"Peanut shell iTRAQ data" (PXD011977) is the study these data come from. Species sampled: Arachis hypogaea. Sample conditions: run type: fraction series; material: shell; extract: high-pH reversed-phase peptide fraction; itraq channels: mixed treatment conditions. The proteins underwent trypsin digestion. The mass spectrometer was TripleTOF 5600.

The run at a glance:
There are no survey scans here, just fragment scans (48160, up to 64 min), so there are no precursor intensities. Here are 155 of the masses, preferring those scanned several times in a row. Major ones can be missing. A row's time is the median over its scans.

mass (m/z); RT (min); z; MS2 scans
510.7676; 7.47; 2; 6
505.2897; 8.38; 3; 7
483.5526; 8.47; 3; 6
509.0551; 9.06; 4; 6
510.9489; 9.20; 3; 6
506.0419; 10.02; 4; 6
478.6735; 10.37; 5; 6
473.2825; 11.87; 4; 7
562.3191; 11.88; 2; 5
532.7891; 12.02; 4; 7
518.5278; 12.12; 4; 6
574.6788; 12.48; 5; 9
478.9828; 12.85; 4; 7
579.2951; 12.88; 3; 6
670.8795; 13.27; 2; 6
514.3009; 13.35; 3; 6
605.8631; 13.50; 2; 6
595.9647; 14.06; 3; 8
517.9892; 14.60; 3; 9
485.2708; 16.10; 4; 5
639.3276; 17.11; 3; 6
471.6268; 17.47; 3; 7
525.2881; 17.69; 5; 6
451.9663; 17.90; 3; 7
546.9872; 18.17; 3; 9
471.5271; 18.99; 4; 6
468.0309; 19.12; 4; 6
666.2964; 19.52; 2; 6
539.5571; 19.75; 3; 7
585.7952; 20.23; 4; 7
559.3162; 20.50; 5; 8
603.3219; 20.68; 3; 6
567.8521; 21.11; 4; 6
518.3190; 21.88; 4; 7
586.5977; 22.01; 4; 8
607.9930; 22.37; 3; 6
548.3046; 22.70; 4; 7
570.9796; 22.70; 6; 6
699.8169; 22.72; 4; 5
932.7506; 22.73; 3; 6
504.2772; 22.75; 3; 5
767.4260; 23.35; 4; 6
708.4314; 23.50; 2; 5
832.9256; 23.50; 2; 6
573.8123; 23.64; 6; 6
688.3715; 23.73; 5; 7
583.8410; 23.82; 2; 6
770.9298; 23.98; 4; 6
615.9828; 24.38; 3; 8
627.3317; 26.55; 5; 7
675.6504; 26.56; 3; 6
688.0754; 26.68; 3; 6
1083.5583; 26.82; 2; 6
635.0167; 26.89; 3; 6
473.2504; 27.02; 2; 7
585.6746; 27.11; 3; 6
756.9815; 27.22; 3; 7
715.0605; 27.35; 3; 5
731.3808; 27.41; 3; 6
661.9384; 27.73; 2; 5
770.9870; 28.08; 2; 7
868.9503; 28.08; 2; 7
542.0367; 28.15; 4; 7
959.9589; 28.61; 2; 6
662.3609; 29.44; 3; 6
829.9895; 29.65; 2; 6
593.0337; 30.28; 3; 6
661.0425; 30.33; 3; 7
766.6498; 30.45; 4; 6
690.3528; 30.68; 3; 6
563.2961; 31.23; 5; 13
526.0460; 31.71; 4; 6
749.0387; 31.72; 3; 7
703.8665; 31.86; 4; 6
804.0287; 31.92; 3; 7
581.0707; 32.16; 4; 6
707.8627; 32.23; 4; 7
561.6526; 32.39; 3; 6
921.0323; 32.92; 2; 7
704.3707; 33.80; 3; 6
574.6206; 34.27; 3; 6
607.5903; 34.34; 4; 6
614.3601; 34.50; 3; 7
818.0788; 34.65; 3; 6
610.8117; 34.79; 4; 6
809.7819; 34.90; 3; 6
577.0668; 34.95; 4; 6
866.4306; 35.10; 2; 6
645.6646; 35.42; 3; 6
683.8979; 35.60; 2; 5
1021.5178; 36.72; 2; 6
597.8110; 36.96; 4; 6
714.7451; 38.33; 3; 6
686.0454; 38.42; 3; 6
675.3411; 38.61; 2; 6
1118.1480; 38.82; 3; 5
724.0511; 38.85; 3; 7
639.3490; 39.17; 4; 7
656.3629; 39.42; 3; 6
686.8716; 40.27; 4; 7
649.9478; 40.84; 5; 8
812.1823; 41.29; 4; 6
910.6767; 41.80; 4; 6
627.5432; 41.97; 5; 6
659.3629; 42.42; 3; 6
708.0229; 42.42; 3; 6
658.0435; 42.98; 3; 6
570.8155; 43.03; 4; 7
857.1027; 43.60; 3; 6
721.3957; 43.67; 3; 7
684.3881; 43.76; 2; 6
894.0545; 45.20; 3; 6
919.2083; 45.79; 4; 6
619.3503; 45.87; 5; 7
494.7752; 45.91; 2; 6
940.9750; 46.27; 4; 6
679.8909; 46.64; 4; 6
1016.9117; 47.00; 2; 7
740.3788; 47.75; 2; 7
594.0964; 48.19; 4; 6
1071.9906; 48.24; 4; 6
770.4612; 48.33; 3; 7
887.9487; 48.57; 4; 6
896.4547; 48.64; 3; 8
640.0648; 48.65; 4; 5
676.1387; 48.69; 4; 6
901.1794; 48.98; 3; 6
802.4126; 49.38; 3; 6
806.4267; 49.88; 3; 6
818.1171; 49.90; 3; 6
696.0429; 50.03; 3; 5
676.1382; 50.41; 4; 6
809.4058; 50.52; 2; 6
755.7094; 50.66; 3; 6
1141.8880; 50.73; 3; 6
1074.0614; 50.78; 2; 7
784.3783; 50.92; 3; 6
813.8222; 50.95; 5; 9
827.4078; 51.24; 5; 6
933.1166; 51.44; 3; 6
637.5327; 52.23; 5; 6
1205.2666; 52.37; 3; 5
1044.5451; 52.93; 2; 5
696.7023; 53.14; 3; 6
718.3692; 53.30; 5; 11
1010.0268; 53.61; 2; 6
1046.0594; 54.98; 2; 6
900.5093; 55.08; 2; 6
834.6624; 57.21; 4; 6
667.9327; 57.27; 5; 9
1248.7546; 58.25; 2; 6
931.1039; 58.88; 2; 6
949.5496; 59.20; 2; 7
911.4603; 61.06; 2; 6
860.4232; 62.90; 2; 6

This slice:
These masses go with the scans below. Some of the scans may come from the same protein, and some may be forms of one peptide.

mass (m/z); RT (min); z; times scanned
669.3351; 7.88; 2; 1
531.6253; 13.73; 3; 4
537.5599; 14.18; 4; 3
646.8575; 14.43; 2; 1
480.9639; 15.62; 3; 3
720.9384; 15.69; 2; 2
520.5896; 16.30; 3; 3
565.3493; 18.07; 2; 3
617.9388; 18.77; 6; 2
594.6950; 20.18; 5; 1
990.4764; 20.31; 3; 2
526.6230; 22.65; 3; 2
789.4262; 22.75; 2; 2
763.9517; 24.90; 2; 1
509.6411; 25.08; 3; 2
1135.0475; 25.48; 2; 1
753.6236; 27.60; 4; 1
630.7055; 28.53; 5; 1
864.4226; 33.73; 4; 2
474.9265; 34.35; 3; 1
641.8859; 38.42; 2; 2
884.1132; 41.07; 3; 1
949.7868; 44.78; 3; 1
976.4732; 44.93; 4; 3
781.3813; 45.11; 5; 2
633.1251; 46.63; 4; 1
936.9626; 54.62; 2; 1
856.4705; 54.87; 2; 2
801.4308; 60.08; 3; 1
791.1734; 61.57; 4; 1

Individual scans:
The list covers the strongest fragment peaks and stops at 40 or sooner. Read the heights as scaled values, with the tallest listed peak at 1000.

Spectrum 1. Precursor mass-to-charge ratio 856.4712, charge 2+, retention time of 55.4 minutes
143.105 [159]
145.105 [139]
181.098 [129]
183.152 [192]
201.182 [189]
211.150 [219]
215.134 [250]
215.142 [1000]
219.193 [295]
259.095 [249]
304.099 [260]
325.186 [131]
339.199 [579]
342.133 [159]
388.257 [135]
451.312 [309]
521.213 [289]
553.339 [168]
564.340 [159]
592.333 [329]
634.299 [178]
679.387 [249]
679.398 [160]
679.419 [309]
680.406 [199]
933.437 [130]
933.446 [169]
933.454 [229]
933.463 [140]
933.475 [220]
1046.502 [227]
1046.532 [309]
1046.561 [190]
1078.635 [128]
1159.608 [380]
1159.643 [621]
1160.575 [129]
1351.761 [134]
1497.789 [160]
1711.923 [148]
First choice: (+304.21)-TWPEDILPLQPV (prob. 75%)
Ions assigned: y2+ = 215.142, int. PED = 342.133, y5+ = 553.339, a2+ = 564.340, b2+ = 592.333, b5+ = 933.463, b6+ = 1046.532, b7+ = 1159.643, b9-H2O+ = 1351.761

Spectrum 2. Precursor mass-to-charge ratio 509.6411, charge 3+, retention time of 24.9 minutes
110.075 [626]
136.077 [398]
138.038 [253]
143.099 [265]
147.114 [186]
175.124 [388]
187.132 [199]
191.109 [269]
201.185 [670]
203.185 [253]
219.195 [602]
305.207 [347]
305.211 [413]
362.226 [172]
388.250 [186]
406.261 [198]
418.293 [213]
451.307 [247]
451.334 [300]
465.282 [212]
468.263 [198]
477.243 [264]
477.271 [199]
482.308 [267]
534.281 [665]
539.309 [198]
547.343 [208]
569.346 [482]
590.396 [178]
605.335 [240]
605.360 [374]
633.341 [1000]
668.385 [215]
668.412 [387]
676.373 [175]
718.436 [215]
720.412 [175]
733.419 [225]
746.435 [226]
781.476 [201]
First choice: (+304.21)-GDGVILVSPPLR (prob. 99%)
Ions assigned: cleaved tag = 305.211, y4-NH3+ = 465.282, y4+ = 482.308, b3+ = 534.281, y5+ = 569.346, b4+ = 633.341, y6+ = 668.412, a5+ = 718.436, b5+ = 746.435

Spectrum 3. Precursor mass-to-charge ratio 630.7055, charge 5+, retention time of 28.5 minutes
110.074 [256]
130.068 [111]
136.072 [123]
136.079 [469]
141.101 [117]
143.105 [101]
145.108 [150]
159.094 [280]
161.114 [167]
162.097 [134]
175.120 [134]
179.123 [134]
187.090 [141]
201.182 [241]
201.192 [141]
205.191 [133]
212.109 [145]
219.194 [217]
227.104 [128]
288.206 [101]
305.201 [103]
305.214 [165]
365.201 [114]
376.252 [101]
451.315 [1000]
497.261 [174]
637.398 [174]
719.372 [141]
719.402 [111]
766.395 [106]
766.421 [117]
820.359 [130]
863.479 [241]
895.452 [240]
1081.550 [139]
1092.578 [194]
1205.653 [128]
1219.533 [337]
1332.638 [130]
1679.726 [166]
First choice: IGGTNHSHATQDLYDSIAAGNYPEWK(+304.21) (prob. 60%)
Ions assigned: immonium H = 110.074, immonium Y = 136.072, immonium W = 159.094, y1+ = 451.315, y2+ = 637.398, y3+ = 766.421, y4+ = 863.479, b12+ = 1219.533, b13+ = 1332.638, b16-H2O+ = 1679.726

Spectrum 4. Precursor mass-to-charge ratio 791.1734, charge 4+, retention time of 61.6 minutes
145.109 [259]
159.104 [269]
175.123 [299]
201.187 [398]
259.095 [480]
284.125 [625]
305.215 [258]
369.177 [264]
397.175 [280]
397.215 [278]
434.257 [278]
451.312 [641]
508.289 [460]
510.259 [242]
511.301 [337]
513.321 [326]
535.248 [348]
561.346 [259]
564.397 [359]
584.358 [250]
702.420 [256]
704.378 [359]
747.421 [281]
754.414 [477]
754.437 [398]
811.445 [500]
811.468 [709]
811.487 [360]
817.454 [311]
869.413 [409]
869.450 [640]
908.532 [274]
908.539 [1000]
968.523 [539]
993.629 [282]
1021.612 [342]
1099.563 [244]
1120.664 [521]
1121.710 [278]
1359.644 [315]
First choice: (+304.21)-HAAINPLVPGEISSLENFVDFVSVFR (prob. 90%)
Ions assigned: int. PGE = 284.125, y4+ = 508.289, b7++ = 511.301, y6+ = 754.414, b5+ = 811.468, y7+ = 869.450, b6+ = 908.532, y8+ = 968.523, b7+ = 1021.612, b8+ = 1120.664

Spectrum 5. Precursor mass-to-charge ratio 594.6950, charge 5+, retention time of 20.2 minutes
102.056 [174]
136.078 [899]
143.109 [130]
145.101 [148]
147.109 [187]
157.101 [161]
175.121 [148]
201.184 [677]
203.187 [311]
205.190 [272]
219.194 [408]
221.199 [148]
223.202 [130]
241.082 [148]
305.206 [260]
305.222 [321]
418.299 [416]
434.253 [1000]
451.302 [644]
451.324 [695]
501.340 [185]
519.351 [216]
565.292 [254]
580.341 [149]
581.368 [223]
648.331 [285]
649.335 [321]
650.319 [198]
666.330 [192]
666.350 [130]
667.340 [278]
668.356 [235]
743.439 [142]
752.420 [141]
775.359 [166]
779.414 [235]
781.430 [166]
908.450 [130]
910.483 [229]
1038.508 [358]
First choice: (+304.21)-ITMETSSETFESK(+304.21)DDEVQER (prob. 90%)
Ions assigned: immonium E = 102.056, y1+ = 175.121, b1+ = 418.299, b2-H2O+ = 501.340, b2+ = 519.351, y6+ = 775.359, b4+ = 779.414

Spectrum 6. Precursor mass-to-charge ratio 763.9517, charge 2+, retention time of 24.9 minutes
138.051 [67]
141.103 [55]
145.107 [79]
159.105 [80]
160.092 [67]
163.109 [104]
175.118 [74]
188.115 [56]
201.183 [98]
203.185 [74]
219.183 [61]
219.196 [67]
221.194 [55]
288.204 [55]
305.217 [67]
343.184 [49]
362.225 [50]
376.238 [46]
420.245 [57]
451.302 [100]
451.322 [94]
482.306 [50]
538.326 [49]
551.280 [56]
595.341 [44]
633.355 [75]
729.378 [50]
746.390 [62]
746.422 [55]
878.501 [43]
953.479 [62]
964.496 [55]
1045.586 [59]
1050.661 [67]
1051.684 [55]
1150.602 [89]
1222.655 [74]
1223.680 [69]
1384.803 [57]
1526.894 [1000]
Same neutral mass as scan 2, at another charge and at about the same time. Shared peaks include scan 2's b4+, b5+ and y4+.
First choice: (+304.21)-GDGVILVSPPLR (prob. 90%)
Ions assigned: y1+ = 175.118, y2+ = 288.204, y4+ = 482.306, b4+ = 633.355, b5+ = 746.422, y10+ = 1050.661

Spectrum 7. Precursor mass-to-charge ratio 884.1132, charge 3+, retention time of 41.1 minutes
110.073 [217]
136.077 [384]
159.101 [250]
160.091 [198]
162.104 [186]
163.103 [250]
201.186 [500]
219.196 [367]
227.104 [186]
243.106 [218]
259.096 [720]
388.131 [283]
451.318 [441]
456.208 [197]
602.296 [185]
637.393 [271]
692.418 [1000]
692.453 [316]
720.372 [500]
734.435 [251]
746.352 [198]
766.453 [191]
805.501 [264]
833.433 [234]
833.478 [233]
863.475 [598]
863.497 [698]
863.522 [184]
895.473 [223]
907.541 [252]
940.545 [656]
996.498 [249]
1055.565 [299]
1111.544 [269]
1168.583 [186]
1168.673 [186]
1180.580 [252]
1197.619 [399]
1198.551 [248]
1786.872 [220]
First choice: (+304.21)-ATQDLYDSIAAGNYPEWK(+304.21) (prob. 90%)
Ions assigned: immonium Y = 136.077, int. AGN = 243.106, y1+ = 451.318, y2+ = 637.393, b4+ = 720.372, y3+ = 766.453, b5+ = 833.478, y4+ = 863.497, b7+ = 1111.544, b8-H2O+ = 1180.580, y7+ = 1197.619

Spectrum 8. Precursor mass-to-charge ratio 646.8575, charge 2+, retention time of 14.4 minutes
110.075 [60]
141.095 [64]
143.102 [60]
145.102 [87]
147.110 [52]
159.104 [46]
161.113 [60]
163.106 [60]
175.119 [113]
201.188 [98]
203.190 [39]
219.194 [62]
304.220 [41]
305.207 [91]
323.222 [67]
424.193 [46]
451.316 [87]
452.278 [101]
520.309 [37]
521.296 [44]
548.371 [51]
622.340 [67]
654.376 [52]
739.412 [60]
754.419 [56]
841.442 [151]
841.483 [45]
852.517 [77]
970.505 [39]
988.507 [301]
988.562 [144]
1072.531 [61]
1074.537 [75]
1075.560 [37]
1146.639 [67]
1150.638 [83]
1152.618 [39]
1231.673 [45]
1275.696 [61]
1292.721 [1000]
First choice: (+304.21)-FSTVIHER (prob. 99%)
Ions assigned: y1+ = 175.119, y3-NH3+ = 424.193, b1+ = 452.278, b2-H2O+ = 521.296, b3-H2O+ = 622.340, y6+ = 754.419, y7+ = 841.442, b5+ = 852.517, precursor+ = 1292.721

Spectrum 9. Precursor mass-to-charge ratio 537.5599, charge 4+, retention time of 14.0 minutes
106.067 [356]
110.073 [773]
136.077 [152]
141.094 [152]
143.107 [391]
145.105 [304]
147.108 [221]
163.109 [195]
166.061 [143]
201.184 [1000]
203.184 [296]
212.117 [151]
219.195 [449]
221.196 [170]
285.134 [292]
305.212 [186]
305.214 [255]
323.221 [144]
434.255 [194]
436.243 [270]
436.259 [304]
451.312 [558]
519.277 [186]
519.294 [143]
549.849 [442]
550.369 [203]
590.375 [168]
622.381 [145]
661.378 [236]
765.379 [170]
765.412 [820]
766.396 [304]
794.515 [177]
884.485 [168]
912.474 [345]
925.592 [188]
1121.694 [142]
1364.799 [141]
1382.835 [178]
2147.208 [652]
First choice: (+304.21)-MTLDFHTNK(+304.21)K(+304.21) (prob. 99%)
Ions assigned: immonium H = 110.073, cleaved tag = 305.212, b1+ = 436.259, y1+ = 451.312, b2-H2O+ = 519.294, y4++ = 549.849, a3+ = 622.381, b4+ = 765.412, a5+ = 884.485, b5+ = 912.474, y6-H2O+ = 1364.799, y6+ = 1382.835

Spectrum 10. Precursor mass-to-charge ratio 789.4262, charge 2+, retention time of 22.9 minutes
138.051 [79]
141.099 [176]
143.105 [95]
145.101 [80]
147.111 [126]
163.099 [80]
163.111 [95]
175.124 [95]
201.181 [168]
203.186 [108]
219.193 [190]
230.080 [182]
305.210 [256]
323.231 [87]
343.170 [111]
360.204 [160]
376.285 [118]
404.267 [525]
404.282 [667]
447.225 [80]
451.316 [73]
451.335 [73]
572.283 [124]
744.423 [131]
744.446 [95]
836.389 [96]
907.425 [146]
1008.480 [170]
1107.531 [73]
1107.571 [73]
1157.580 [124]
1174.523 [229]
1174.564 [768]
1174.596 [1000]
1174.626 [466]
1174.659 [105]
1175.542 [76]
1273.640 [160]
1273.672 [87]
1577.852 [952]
First choice: (+304.21)-VPMSN(+0.98)ALISGQR (prob. 60%)
Ions assigned: y1+ = 175.124, y3-NH3+ = 343.170, y3+ = 360.204, a1+ = 376.285, b1+ = 404.282, y4+ = 447.225, y7+ = 744.446, y11-NH3+ = 1157.580, y11+ = 1174.596

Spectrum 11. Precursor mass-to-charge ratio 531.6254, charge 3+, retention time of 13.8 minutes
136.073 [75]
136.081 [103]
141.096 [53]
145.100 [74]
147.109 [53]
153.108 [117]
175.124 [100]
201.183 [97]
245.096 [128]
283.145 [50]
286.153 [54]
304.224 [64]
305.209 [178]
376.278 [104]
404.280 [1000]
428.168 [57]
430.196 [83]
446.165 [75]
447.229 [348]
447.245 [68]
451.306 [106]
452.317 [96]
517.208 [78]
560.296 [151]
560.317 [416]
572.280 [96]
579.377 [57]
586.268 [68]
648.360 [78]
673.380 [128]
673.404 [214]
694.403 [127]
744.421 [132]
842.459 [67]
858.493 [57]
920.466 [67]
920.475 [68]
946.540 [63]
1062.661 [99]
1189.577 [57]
First choice: (+304.21)-VPM(+15.99)SNALISGQR (prob. 99%)
Ions assigned: int. PM(+15.99) = 245.096, y2-NH3+ = 286.153, b1+ = 404.280, y4-NH3+ = 430.196, int. PM(+15.99)SN = 446.165, y4+ = 447.229, int. PM(+15.99)SNA = 517.208, y5+ = 560.317, b3+ = 648.360, y6+ = 673.404, y8+ = 858.493, b6+ = 920.475, y11+ = 1189.577

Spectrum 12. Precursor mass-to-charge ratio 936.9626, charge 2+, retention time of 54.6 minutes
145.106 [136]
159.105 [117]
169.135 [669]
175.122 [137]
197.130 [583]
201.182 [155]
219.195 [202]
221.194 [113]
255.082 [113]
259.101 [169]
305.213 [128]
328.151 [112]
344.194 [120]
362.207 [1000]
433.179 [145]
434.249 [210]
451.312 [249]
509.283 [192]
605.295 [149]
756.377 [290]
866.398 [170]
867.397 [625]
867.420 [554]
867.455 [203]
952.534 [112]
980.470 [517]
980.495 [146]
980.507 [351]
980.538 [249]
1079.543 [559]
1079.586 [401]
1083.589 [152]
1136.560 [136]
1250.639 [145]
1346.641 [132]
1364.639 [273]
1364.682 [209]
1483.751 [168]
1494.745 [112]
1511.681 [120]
First choice: (+304.21)-EGNFDLVGNNFPVF (prob. 99%)
Ions assigned: cleaved tag = 305.213, y3+ = 362.207, b1+ = 434.249, y4+ = 509.283, b5+ = 867.420, b6+ = 980.495, b7+ = 1079.586, b9+ = 1250.639, b10-H2O+ = 1346.641, b10+ = 1364.682, b11-NH3+ = 1494.745

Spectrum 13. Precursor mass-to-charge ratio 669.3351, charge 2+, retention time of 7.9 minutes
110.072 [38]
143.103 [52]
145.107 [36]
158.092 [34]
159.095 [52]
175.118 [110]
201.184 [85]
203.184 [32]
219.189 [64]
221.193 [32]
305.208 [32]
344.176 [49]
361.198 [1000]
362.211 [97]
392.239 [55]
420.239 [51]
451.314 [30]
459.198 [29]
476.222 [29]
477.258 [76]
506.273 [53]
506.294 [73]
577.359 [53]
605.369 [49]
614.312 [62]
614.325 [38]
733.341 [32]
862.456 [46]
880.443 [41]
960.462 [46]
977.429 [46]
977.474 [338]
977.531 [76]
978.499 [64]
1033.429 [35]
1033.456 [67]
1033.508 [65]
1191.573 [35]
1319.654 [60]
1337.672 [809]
First choice: (+304.21)-SNVQEN(+0.98)WR (prob. 99%)
Ions assigned: y1-NH3+ = 158.092, y1+ = 175.118, y2-NH3+ = 344.176, y2+ = 361.198, b1+ = 392.239, y3-NH3+ = 459.198, y3+ = 476.222, b2+ = 506.294, a3+ = 577.359, y5+ = 733.341, b5+ = 862.456, b6-NH3+ = 960.462, b6+ = 977.474, precursor+ = 1337.672

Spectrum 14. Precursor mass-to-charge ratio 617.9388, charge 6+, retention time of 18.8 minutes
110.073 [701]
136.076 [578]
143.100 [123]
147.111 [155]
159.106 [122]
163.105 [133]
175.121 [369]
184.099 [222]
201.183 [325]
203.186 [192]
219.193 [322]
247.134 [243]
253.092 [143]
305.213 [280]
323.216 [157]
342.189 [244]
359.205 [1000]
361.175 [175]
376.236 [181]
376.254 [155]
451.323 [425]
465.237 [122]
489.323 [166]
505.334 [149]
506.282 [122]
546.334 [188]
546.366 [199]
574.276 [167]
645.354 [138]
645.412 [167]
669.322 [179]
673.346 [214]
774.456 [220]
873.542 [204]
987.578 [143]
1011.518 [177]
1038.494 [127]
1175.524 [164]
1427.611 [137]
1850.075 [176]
First choice: (+304.21)-C(+57.02)AHHNNHHDGFMNFMHRDEEVNYFPSR (prob. 90%)
Ions assigned: immonium H = 110.073, immonium Y = 136.076, y1+ = 175.121, cleaved tag = 305.213, y3+ = 359.205, b1+ = 465.237, a3+ = 645.354, y5+ = 669.322, b3+ = 673.346, b6+ = 1038.494, b7+ = 1175.524, b9+ = 1427.611

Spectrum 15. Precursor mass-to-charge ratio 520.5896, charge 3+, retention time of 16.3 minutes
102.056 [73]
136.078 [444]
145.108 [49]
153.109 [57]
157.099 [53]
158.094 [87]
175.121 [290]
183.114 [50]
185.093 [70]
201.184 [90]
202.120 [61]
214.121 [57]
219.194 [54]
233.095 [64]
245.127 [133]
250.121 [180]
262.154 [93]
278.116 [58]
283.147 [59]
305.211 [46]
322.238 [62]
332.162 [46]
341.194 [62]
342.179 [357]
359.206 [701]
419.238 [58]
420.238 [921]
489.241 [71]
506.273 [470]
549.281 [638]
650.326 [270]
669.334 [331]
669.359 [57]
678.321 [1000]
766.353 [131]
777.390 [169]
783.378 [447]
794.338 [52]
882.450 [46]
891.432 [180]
Relative to scan 14, this peptide measures about 2142.84 Da lighter. The peaks in common include scan 14's y1+, y3+ and y5+.
First choice: (+304.21)-DEEVNYFPSR (prob. 99%)
Ions assigned: immonium E = 102.056, immonium Y = 136.078, y1-NH3+ = 158.094, y1+ = 175.121, int. PS = 185.093, y2-NH3+ = 245.127, y2+ = 262.154, cleaved tag = 305.211, int. FPS = 332.162, y3-H2O+ = 341.194, y3-NH3+ = 342.179, y3+ = 359.206, b1+ = 420.238, y4-NH3+ = 489.241, y4+ = 506.273, b2+ = 549.281, a3+ = 650.326, y5+ = 669.334, b3+ = 678.321, y6-NH3+ = 766.353, b4+ = 777.390, y6+ = 783.378, y7+ = 882.450, b5+ = 891.432

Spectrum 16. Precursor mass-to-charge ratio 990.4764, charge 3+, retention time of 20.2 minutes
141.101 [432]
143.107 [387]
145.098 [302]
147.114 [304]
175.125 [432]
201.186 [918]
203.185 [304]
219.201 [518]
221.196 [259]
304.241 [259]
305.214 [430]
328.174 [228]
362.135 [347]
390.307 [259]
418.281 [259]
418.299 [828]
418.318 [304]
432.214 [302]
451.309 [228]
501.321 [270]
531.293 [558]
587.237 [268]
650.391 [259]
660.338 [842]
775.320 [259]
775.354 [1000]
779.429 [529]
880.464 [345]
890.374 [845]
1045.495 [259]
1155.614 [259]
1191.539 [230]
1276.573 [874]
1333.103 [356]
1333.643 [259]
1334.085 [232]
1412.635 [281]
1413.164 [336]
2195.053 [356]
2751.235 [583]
Same neutral mass as scan 5, in a different charge state and at about the same time. Shared peaks include that scan's b1+, b4+ and y6+.
First choice: (+304.21)-ITMETSSETFESK(+304.21)DDEVQER (prob. 99%)
Ions assigned: cleaved tag = 305.214, int. TME = 362.135, a1+ = 390.307, b1+ = 418.299, y3+ = 432.214, y4+ = 531.293, b3+ = 650.391, y5+ = 660.338, y6+ = 775.354, b4+ = 779.429, b5+ = 880.464, y7+ = 890.374, y15++ = 1045.495, y19++ = 1276.573, b18++ = 1333.643

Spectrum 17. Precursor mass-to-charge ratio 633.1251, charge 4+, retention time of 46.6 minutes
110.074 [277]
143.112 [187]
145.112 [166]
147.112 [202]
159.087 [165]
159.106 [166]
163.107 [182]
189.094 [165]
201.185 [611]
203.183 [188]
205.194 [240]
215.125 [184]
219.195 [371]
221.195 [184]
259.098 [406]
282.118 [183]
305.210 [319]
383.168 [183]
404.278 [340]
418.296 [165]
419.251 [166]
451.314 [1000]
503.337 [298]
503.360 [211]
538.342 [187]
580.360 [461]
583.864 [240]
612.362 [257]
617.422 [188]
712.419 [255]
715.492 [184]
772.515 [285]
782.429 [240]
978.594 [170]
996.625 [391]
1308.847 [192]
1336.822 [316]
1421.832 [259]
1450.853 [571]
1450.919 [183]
First choice: (+304.21)-VVLVGHSLGGLNIALAMEK(+304.21) (prob. 99%)
Ions assigned: immonium H = 110.074, int. GHS = 282.118, cleaved tag = 305.210, b1+ = 404.278, y1+ = 451.314, b2+ = 503.337, y2+ = 580.360, b9++ = 583.864, b10++ = 612.362, b4+ = 715.492, b5+ = 772.515, y4+ = 782.429, b7-H2O+ = 978.594, b7+ = 996.625, b11+ = 1336.822, b12+ = 1450.853

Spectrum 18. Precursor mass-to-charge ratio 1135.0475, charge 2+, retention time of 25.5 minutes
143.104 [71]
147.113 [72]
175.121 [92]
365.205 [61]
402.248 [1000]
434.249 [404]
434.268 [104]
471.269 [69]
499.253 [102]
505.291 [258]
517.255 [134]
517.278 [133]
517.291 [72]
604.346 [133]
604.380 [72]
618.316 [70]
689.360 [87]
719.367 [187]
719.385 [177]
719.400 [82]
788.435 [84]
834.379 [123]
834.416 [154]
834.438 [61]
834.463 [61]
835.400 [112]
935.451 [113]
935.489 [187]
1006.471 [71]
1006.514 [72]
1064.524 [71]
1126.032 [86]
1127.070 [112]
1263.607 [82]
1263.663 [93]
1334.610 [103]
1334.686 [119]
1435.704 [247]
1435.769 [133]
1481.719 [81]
First choice: (+304.21)-EAVDDTAGAAEFVATN(+0.98)NLR (prob. 98%)
Ions assigned: y1+ = 175.121, y3+ = 402.248, b1+ = 434.249, b2+ = 505.291, y4+ = 517.278, y5+ = 618.316, y6+ = 689.360, b4+ = 719.385, y7+ = 788.435, b5+ = 834.416, b6+ = 935.451, y8+ = 935.489, b7+ = 1006.514, y9+ = 1064.524, y13+ = 1334.686, y14+ = 1435.704, b12+ = 1481.719

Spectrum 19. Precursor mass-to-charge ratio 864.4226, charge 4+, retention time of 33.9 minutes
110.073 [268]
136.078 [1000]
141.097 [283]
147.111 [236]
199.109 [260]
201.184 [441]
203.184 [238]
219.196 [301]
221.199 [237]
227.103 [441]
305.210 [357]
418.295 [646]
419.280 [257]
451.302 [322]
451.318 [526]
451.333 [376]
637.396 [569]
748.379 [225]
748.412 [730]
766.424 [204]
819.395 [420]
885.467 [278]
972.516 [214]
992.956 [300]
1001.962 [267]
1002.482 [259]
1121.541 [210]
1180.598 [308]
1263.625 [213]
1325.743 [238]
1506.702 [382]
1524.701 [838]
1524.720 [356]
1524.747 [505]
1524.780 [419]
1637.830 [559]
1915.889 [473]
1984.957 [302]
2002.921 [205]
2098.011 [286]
Relative to scan 7, this peptide measures about 804.34 Da heavier. Recurring here: that scan's y1+ and y2+. Moved by the same mass: that scan's b4+ to 1524.747 (b12+ here), b5+ to 1637.830 (b13+ here), b7+ to 1915.889 (b15+ here).
First choice: (+304.21)-IGGTN(+0.98)HSHATQDLYDSIAAGNYPEWK(+304.21) (prob. 85%)
Ions assigned: immonium H = 110.073, immonium Y = 136.078, int. PE-CO = 199.109, int. PE = 227.103, cleaved tag = 305.210, b1+ = 418.295, y1+ = 451.318, y2+ = 637.396, b5+ = 748.412, y12-NH3++ = 819.395, b6+ = 885.467, b7+ = 972.516, b16-H2O++ = 992.956, b16++ = 1001.962, b9+ = 1180.598, b10-H2O+ = 1263.625, b12-H2O+ = 1506.702, b12+ = 1524.747, b13+ = 1637.830, b15+ = 1915.889, b16-H2O+ = 1984.957, b16+ = 2002.921, b17-H2O+ = 2098.011

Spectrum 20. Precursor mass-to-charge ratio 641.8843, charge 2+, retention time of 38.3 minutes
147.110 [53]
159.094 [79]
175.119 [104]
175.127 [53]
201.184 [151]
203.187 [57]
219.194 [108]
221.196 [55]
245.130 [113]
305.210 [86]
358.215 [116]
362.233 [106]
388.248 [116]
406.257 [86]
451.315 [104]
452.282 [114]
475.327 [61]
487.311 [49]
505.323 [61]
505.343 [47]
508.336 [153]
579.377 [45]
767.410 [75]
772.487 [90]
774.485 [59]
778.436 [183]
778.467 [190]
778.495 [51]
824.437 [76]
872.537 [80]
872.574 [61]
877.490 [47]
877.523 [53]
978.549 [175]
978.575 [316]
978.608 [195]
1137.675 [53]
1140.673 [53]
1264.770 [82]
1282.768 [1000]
First choice: (+304.21)-TVPFLFVR (prob. 90%)
Ions assigned: y1+ = 175.119, cleaved tag = 305.210, b1+ = 406.257, b2-H2O+ = 487.311, b2+ = 505.323, y6+ = 778.467, y7+ = 877.523, precursor+ = 1282.768

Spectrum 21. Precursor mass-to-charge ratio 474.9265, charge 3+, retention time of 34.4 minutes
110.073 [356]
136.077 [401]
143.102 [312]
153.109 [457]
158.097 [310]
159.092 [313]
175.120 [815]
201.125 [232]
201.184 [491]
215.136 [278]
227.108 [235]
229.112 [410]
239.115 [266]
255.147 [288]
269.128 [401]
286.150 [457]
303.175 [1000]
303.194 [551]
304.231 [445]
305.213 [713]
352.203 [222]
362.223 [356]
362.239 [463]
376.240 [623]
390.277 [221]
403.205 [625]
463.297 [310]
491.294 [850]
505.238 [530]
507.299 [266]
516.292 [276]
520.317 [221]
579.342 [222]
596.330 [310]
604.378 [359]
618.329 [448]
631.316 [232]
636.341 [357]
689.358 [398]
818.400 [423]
First choice: (+304.21)-WIEALSDQR as its M+1 isotope (prob. 99%)
Ions assigned: immonium W = 159.092, y1+ = 175.120, y2-NH3+ = 286.150, y2+ = 303.175, cleaved tag = 305.213, a1+ = 463.297, b1+ = 491.294, y4+ = 505.238, b2+ = 604.378, y5+ = 618.329, y6+ = 689.358, y7+ = 818.400

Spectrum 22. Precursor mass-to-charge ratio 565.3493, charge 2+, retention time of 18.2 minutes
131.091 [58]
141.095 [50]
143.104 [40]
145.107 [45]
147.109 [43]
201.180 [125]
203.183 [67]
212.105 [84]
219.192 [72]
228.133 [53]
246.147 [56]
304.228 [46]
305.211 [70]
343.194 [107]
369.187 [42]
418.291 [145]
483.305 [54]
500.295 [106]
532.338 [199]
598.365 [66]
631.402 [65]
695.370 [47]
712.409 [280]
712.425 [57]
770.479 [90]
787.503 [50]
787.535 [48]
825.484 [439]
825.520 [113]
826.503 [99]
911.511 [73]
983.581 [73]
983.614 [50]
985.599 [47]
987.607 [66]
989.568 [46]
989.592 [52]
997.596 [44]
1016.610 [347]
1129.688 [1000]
First choice: (+304.21)-LNVRPNI (prob. 95%)
Ions assigned: y2-H2O+ = 228.133, y2+ = 246.147, cleaved tag = 305.211, y3+ = 343.194, b1+ = 418.291, b2+ = 532.338, y5+ = 598.365, b3+ = 631.402, y6-NH3+ = 695.370, y6+ = 712.409, b4-NH3+ = 770.479, b4+ = 787.503, precursor+ = 1129.688

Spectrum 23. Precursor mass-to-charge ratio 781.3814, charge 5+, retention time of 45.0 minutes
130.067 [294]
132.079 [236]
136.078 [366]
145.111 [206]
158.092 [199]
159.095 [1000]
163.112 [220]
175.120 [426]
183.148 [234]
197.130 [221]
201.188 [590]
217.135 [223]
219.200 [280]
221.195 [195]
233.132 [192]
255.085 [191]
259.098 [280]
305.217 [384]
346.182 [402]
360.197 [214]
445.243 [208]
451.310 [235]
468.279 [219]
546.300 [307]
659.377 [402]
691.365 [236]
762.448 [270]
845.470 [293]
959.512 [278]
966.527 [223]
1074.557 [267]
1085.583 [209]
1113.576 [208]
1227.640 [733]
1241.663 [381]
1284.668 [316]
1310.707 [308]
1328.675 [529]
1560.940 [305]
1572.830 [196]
First choice: (+304.21)-YRPSSAFNTPFWTTNSGNPVWNN(+0.98)NSVLTVGNR (prob. 45%); (+304.21)-YRPSSAFNTPFWTTNSGNPVWNNNSVLTVGNR as its M+1 isotope (prob. 15%); (+304.21)-YRPSSAFNTPFWTTNSGNPVWNNN(+0.98)SVLTVGNR (prob. 15%); (+304.21)-YRPSSAFNTPFWTTN(+0.98)SGNPVWNNNSVLTVGNR (prob. 5%)
Ions assigned (top candidate): immonium Y = 136.078, y1-NH3+ = 158.092, immonium W = 159.095, y1+ = 175.120, y3+ = 346.182, b1+ = 468.279, y5+ = 546.300, y6+ = 659.377, y8+ = 845.470, y9+ = 959.512, b6+ = 966.527, y10+ = 1074.557, b8+ = 1227.640, b9+ = 1328.675, b11+ = 1572.830

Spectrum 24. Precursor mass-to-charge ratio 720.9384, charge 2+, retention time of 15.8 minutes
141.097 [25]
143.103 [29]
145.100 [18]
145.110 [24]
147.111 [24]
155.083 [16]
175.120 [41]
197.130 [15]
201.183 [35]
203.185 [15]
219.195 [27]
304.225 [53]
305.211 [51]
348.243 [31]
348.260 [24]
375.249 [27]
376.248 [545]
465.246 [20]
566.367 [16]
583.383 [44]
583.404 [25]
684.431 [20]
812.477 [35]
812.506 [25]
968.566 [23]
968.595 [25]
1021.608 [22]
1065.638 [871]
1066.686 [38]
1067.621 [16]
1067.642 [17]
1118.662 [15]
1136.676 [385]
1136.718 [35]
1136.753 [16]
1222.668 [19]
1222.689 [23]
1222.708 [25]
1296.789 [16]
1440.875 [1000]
First choice: (+304.21)-APGVQTPVIVR (prob. 99%)
Ions assigned: y1+ = 175.120, int. PV = 197.130, cleaved tag = 305.211, a1+ = 348.260, b1+ = 376.248, y5-NH3+ = 566.367, y5+ = 583.383, y6+ = 684.431, y7+ = 812.506, y9+ = 968.595, y10+ = 1065.638, precursor+ = 1440.875

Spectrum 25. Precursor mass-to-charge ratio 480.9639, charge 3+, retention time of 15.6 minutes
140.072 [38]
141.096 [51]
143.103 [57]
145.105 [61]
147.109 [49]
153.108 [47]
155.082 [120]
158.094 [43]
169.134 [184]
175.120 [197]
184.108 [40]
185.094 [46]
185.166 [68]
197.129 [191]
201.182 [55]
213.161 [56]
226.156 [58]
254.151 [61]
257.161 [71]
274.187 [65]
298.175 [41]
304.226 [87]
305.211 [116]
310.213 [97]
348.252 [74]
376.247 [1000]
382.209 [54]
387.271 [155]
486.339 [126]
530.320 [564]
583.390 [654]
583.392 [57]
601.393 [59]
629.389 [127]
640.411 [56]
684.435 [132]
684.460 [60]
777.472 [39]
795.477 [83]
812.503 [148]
Same neutral mass as scan 24, at another charge and at about the same time. Shared peaks include that scan's b1+, y1+, y5+, y6+ and y7+.
First choice: (+304.21)-APGVQTPVIVR (prob. 99%)
Ions assigned: int. PG = 155.082, y1-NH3+ = 158.094, int. PV-CO = 169.134, y1+ = 175.120, int. VI-CO = 185.166, int. PV = 197.129, int. VI = 213.161, int. PGV = 254.151, y2-NH3+ = 257.161, y2+ = 274.187, int. TPV = 298.175, cleaved tag = 305.211, int. PVI = 310.213, a1+ = 348.252, b1+ = 376.247, int. PGVQ = 382.209, y3+ = 387.271, y4+ = 486.339, b3+ = 530.320, y5+ = 583.392, a4+ = 601.393, b4+ = 629.389, y6+ = 684.435, y7-NH3+ = 795.477, y7+ = 812.503

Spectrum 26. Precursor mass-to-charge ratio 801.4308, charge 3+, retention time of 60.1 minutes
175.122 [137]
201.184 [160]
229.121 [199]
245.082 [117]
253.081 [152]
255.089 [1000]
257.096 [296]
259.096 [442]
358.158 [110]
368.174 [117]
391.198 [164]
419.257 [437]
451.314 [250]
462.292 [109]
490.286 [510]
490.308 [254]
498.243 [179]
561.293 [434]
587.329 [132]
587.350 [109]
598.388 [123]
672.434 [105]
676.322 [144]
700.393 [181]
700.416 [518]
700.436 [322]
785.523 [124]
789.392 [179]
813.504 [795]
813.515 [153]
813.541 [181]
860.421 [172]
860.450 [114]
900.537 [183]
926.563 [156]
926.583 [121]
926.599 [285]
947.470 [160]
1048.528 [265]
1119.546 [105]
First choice: (+304.21)-NAPILILDEATSALDAVSER (prob. 99%)
Ions assigned: y1+ = 175.122, int. LDE = 358.158, y3+ = 391.198, b1+ = 419.257, a2+ = 462.292, b2+ = 490.286, y5+ = 561.293, b3+ = 587.350, a4+ = 672.434, y6+ = 676.322, b4+ = 700.436, a5+ = 785.523, b5+ = 813.515, y8+ = 860.450, b6+ = 926.599, y9+ = 947.470, y10+ = 1048.528, y11+ = 1119.546

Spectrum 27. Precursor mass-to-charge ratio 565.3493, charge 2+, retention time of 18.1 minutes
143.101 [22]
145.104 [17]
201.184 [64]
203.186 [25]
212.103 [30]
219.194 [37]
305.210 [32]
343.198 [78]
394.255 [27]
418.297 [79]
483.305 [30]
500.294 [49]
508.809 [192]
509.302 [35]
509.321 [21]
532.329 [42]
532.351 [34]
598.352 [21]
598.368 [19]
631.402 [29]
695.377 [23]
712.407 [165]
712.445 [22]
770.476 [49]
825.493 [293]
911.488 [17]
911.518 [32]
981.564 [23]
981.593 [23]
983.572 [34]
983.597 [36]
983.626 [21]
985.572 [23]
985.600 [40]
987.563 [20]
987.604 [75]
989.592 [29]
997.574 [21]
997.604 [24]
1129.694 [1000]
Same precursor as scan 22 and at about the same time. Recurring here: that scan's b1+, b3+, y3+, y5+ and y6+.
First choice: (+304.21)-LNVRPNI (prob. 95%)
Ions assigned: cleaved tag = 305.210, y3+ = 343.198, b4++ = 394.255, b1+ = 418.297, y5+ = 598.368, b3+ = 631.402, y6-NH3+ = 695.377, y6+ = 712.407, b4-NH3+ = 770.476, b6-NH3+ = 981.564, precursor+ = 1129.694

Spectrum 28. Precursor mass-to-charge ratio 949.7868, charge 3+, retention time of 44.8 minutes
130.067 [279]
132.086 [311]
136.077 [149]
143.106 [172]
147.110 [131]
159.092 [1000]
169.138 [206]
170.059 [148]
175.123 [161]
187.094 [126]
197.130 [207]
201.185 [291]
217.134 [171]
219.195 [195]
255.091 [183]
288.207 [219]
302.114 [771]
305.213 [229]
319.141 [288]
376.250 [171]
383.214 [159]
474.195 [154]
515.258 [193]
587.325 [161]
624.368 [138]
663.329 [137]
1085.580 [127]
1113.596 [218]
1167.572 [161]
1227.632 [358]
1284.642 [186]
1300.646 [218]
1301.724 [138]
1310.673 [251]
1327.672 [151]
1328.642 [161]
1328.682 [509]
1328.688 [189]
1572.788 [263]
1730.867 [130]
First choice: (+304.21)-YRPSSAFNTPFWTTNSGNPVWN (prob. 90%)
Ions assigned: immonium Y = 136.077, immonium W = 159.092, y2-NH3+ = 302.114, cleaved tag = 305.213, y2+ = 319.141, y4+ = 515.258, b2+ = 624.368, b7+ = 1113.596, b8+ = 1227.632, b9-H2O+ = 1310.673, b9+ = 1328.688, b11+ = 1572.788

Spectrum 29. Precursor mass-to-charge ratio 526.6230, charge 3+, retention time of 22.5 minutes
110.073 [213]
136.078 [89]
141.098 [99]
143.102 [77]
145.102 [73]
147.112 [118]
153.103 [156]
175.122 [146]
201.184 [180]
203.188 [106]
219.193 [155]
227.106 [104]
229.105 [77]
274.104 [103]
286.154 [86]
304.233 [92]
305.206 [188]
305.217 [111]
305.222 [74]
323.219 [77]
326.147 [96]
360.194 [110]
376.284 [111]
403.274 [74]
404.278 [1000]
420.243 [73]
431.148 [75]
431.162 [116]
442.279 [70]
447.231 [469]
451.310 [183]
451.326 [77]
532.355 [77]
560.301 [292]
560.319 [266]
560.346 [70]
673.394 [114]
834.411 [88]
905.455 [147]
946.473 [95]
Against scan 11, the neutral mass is about 15.01 Da lighter. The peaks in common include that scan's b1+, y4+, y5+ and y6+. Moved by the same mass: scan 11's b6+ to 905.455.
First choice: (+304.21)-VPMSN(+0.98)ALISGQR (prob. 80%); (+304.21)-VPMSNALISGQR as its M+1 isotope (prob. 10%)
Ions assigned (top candidate): y1+ = 175.122, y2-NH3+ = 286.154, y3+ = 360.194, a1+ = 376.284, b1+ = 404.278, y4+ = 447.231, y5+ = 560.319, y6+ = 673.394, b5+ = 834.411, b6+ = 905.455, y9+ = 946.473

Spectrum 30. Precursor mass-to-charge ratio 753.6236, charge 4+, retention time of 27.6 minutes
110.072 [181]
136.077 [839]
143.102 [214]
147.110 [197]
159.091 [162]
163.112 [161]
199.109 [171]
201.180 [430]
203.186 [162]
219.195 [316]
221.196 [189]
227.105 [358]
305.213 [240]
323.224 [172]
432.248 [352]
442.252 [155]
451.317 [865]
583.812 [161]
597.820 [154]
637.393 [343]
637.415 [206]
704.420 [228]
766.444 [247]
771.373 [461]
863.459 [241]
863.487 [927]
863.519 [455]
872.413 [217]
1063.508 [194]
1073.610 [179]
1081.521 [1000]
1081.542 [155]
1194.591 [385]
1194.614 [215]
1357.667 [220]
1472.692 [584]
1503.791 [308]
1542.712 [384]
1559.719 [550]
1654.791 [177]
Relative to scan 7, this peptide measures about 361.15 Da heavier. Shared peaks include scan 7's y1+, y2+, y3+ and y4+. Moved by the same mass: that scan's b4+ to 1081.542 (b7+ here), b5+ to 1194.614 (b8+ here), b7+ to 1472.692 (b10+ here).
First choice: (+304.21)-HSHATQDLYDSIAAGNYPEWK(+304.21) (prob. 90%)
Ions assigned: immonium H = 110.072, immonium Y = 136.077, immonium W = 159.091, cleaved tag = 305.213, y4++ = 432.248, y1+ = 451.317, b8++ = 597.820, y2+ = 637.393, y3+ = 766.444, b11-H2O++ = 771.373, y4+ = 863.487, b13++ = 872.413, b7-H2O+ = 1063.508, b7+ = 1081.542, b8+ = 1194.614, b9+ = 1357.667, b10+ = 1472.692, b11-NH3+ = 1542.712, b11+ = 1559.719, b12-H2O+ = 1654.791

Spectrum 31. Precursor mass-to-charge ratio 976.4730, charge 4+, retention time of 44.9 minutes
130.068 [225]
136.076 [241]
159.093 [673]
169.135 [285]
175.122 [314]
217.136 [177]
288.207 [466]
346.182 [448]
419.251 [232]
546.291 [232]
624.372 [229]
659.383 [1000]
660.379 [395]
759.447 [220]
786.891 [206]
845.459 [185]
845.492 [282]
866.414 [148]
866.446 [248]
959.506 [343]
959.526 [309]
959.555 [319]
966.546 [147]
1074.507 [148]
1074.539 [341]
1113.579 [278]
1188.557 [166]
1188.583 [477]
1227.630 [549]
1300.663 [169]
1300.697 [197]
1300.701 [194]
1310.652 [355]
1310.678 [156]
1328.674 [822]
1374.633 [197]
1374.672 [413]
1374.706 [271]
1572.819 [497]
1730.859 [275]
Compared with scan 28, the neutral mass is about 1055.52 Da heavier. The peaks in common include that scan's b2+, b7+, b8+, b9+ and b11+. Shifted by that mass: scan 28's y2+ to 1374.672 (y12+ here).
First choice: (+304.21)-YRPSSAFNTPFWTTNSGNPVWNN(+0.98)NSVLTVGNR (prob. 75%); (+304.21)-YRPSSAFNTPFWTTNSGNPVWNNN(+0.98)SVLTVGNR (prob. 10%)
Ions assigned (top candidate): immonium Y = 136.076, immonium W = 159.093, y1+ = 175.122, y3+ = 346.182, y5+ = 546.291, b2+ = 624.372, y6+ = 659.383, y8+ = 845.492, y9+ = 959.526, b6+ = 966.546, y10+ = 1074.539, b7+ = 1113.579, y11+ = 1188.583, b8+ = 1227.630, a9+ = 1300.697, b9-H2O+ = 1310.678, b9+ = 1328.674, y12+ = 1374.672, b11+ = 1572.819

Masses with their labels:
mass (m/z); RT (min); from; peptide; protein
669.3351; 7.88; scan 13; (+304.21)-SNVQEN(+0.98)WR; Catalase (A0A445BRP0)
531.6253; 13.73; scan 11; (+304.21)-VPM(+15.99)SNALISGQR; Catalase (A0A445BRP0)
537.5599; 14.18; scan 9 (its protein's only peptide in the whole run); (+304.21)-MTLDFHTNK(+304.21)K(+304.21); Uncharacterized protein (A0A445CFD3) (rests on one peptide)
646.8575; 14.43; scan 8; (+304.21)-FSTVIHER; Catalase (A0A445BRP0)
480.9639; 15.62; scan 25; (+304.21)-APGVQTPVIVR; Catalase (A0A445BRP0)
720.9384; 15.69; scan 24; (+304.21)-APGVQTPVIVR; Catalase (A0A445BRP0)
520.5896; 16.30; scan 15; (+304.21)-DEEVNYFPSR; Catalase (A0A445BRP0)
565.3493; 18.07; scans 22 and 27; (+304.21)-LNVRPNI; Catalase (A0A445BRP0)
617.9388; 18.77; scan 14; (+304.21)-C(+57.02)AHHNNHHDGFMNFMHRDEEVNYFPSR; Catalase (A0A445BRP0)
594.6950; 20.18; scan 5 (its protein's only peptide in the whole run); (+304.21)-ITMETSSETFESK(+304.21)DDEVQER; CBM20 domain-containing protein (A0A445AKG0) (rests on one peptide)
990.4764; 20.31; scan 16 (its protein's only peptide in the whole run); (+304.21)-ITMETSSETFESK(+304.21)DDEVQER; CBM20 domain-containing protein (A0A445AKG0) (rests on one peptide)
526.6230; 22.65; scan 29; (+304.21)-VPMSN(+0.98)ALISGQR (uncertain); Catalase (A0A445BRP0)
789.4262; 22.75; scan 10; (+304.21)-VPMSN(+0.98)ALISGQR (uncertain); Catalase (A0A445BRP0), if the peptide is right
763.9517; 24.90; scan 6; (+304.21)-GDGVILVSPPLR; Sm domain-containing protein (A0A444YX81)
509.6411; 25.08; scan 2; (+304.21)-GDGVILVSPPLR; Sm domain-containing protein (A0A444YX81)
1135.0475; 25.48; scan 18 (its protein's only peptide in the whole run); (+304.21)-EAVDDTAGAAEFVATN(+0.98)NLR; Arogenate dehydratase (A0A445AAH7) (rests on one peptide)
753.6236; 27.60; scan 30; (+304.21)-HSHATQDLYDSIAAGNYPEWK(+304.21); Catalase (A0A445BRP0)
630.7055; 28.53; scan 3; IGGTNHSHATQDLYDSIAAGNYPEWK(+304.21) (uncertain); Catalase (A0A445BRP0), if the peptide is right
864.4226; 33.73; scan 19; (+304.21)-IGGTN(+0.98)HSHATQDLYDSIAAGNYPEWK(+304.21); Catalase (A0A445BRP0)
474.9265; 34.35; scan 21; (+304.21)-WIEALSDQR as its M+1 isotope; Catalase (A0A445BRP0)
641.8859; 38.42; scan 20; (+304.21)-TVPFLFVR; Sm domain-containing protein (A0A444YX81)
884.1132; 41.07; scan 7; (+304.21)-ATQDLYDSIAAGNYPEWK(+304.21); Catalase (A0A445BRP0)
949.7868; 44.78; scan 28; (+304.21)-YRPSSAFNTPFWTTNSGNPVWN; Catalase (A0A445BRP0)
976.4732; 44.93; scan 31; (+304.21)-YRPSSAFNTPFWTTNSGNPVWNN(+0.98)NSVLTVGNR (site uncertain); Catalase (A0A445BRP0)
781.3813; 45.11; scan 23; (+304.21)-YRPSSAFNTPFWTTNSGNPVWNN(+0.98)NSVLTVGNR (only a guess); Catalase (A0A445BRP0), if the peptide is right
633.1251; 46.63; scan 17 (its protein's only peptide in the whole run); (+304.21)-VVLVGHSLGGLNIALAMEK(+304.21); (S)-hydroxynitrile lyase (A0A445EXE8) (rests on one peptide)
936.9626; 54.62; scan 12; (+304.21)-EGNFDLVGNNFPVF; Catalase (A0A445BRP0)
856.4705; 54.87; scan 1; (+304.21)-TWPEDILPLQPV (uncertain); Catalase (A0A445BRP0), if the peptide is right
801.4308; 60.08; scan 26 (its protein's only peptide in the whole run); (+304.21)-NAPILILDEATSALDAVSER; ABC transporter B family member (A0A444YY86) (rests on one peptide)
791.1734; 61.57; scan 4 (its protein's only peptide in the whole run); (+304.21)-HAAINPLVPGEISSLENFVDFVSVFR; PWWP domain-containing protein (A0A445CUP9) (rests on one peptide)

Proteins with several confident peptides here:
- Scans 2, 6 and 20: 2 peptides of Sm domain-containing protein (Ahy_A05g021849, A0A444YX81). These scans cover residues 77-96 of its 98 residues.
- Scans 7, 8, 11, 12, 13, 14, 15, 19, 21, 22, 24, 25, 27, 28, 29, 30 and 31: 14 peptides of Catalase (Ahy_A08g037744, A0A445BRP0). These scans cover residues 6-37, 92-110, 130-143, 164-171, 243-268, 369-395, 405-416, 449-457 and 485-491 of its 491 residues. Scans 1, 3, 10 and 23 may belong here too.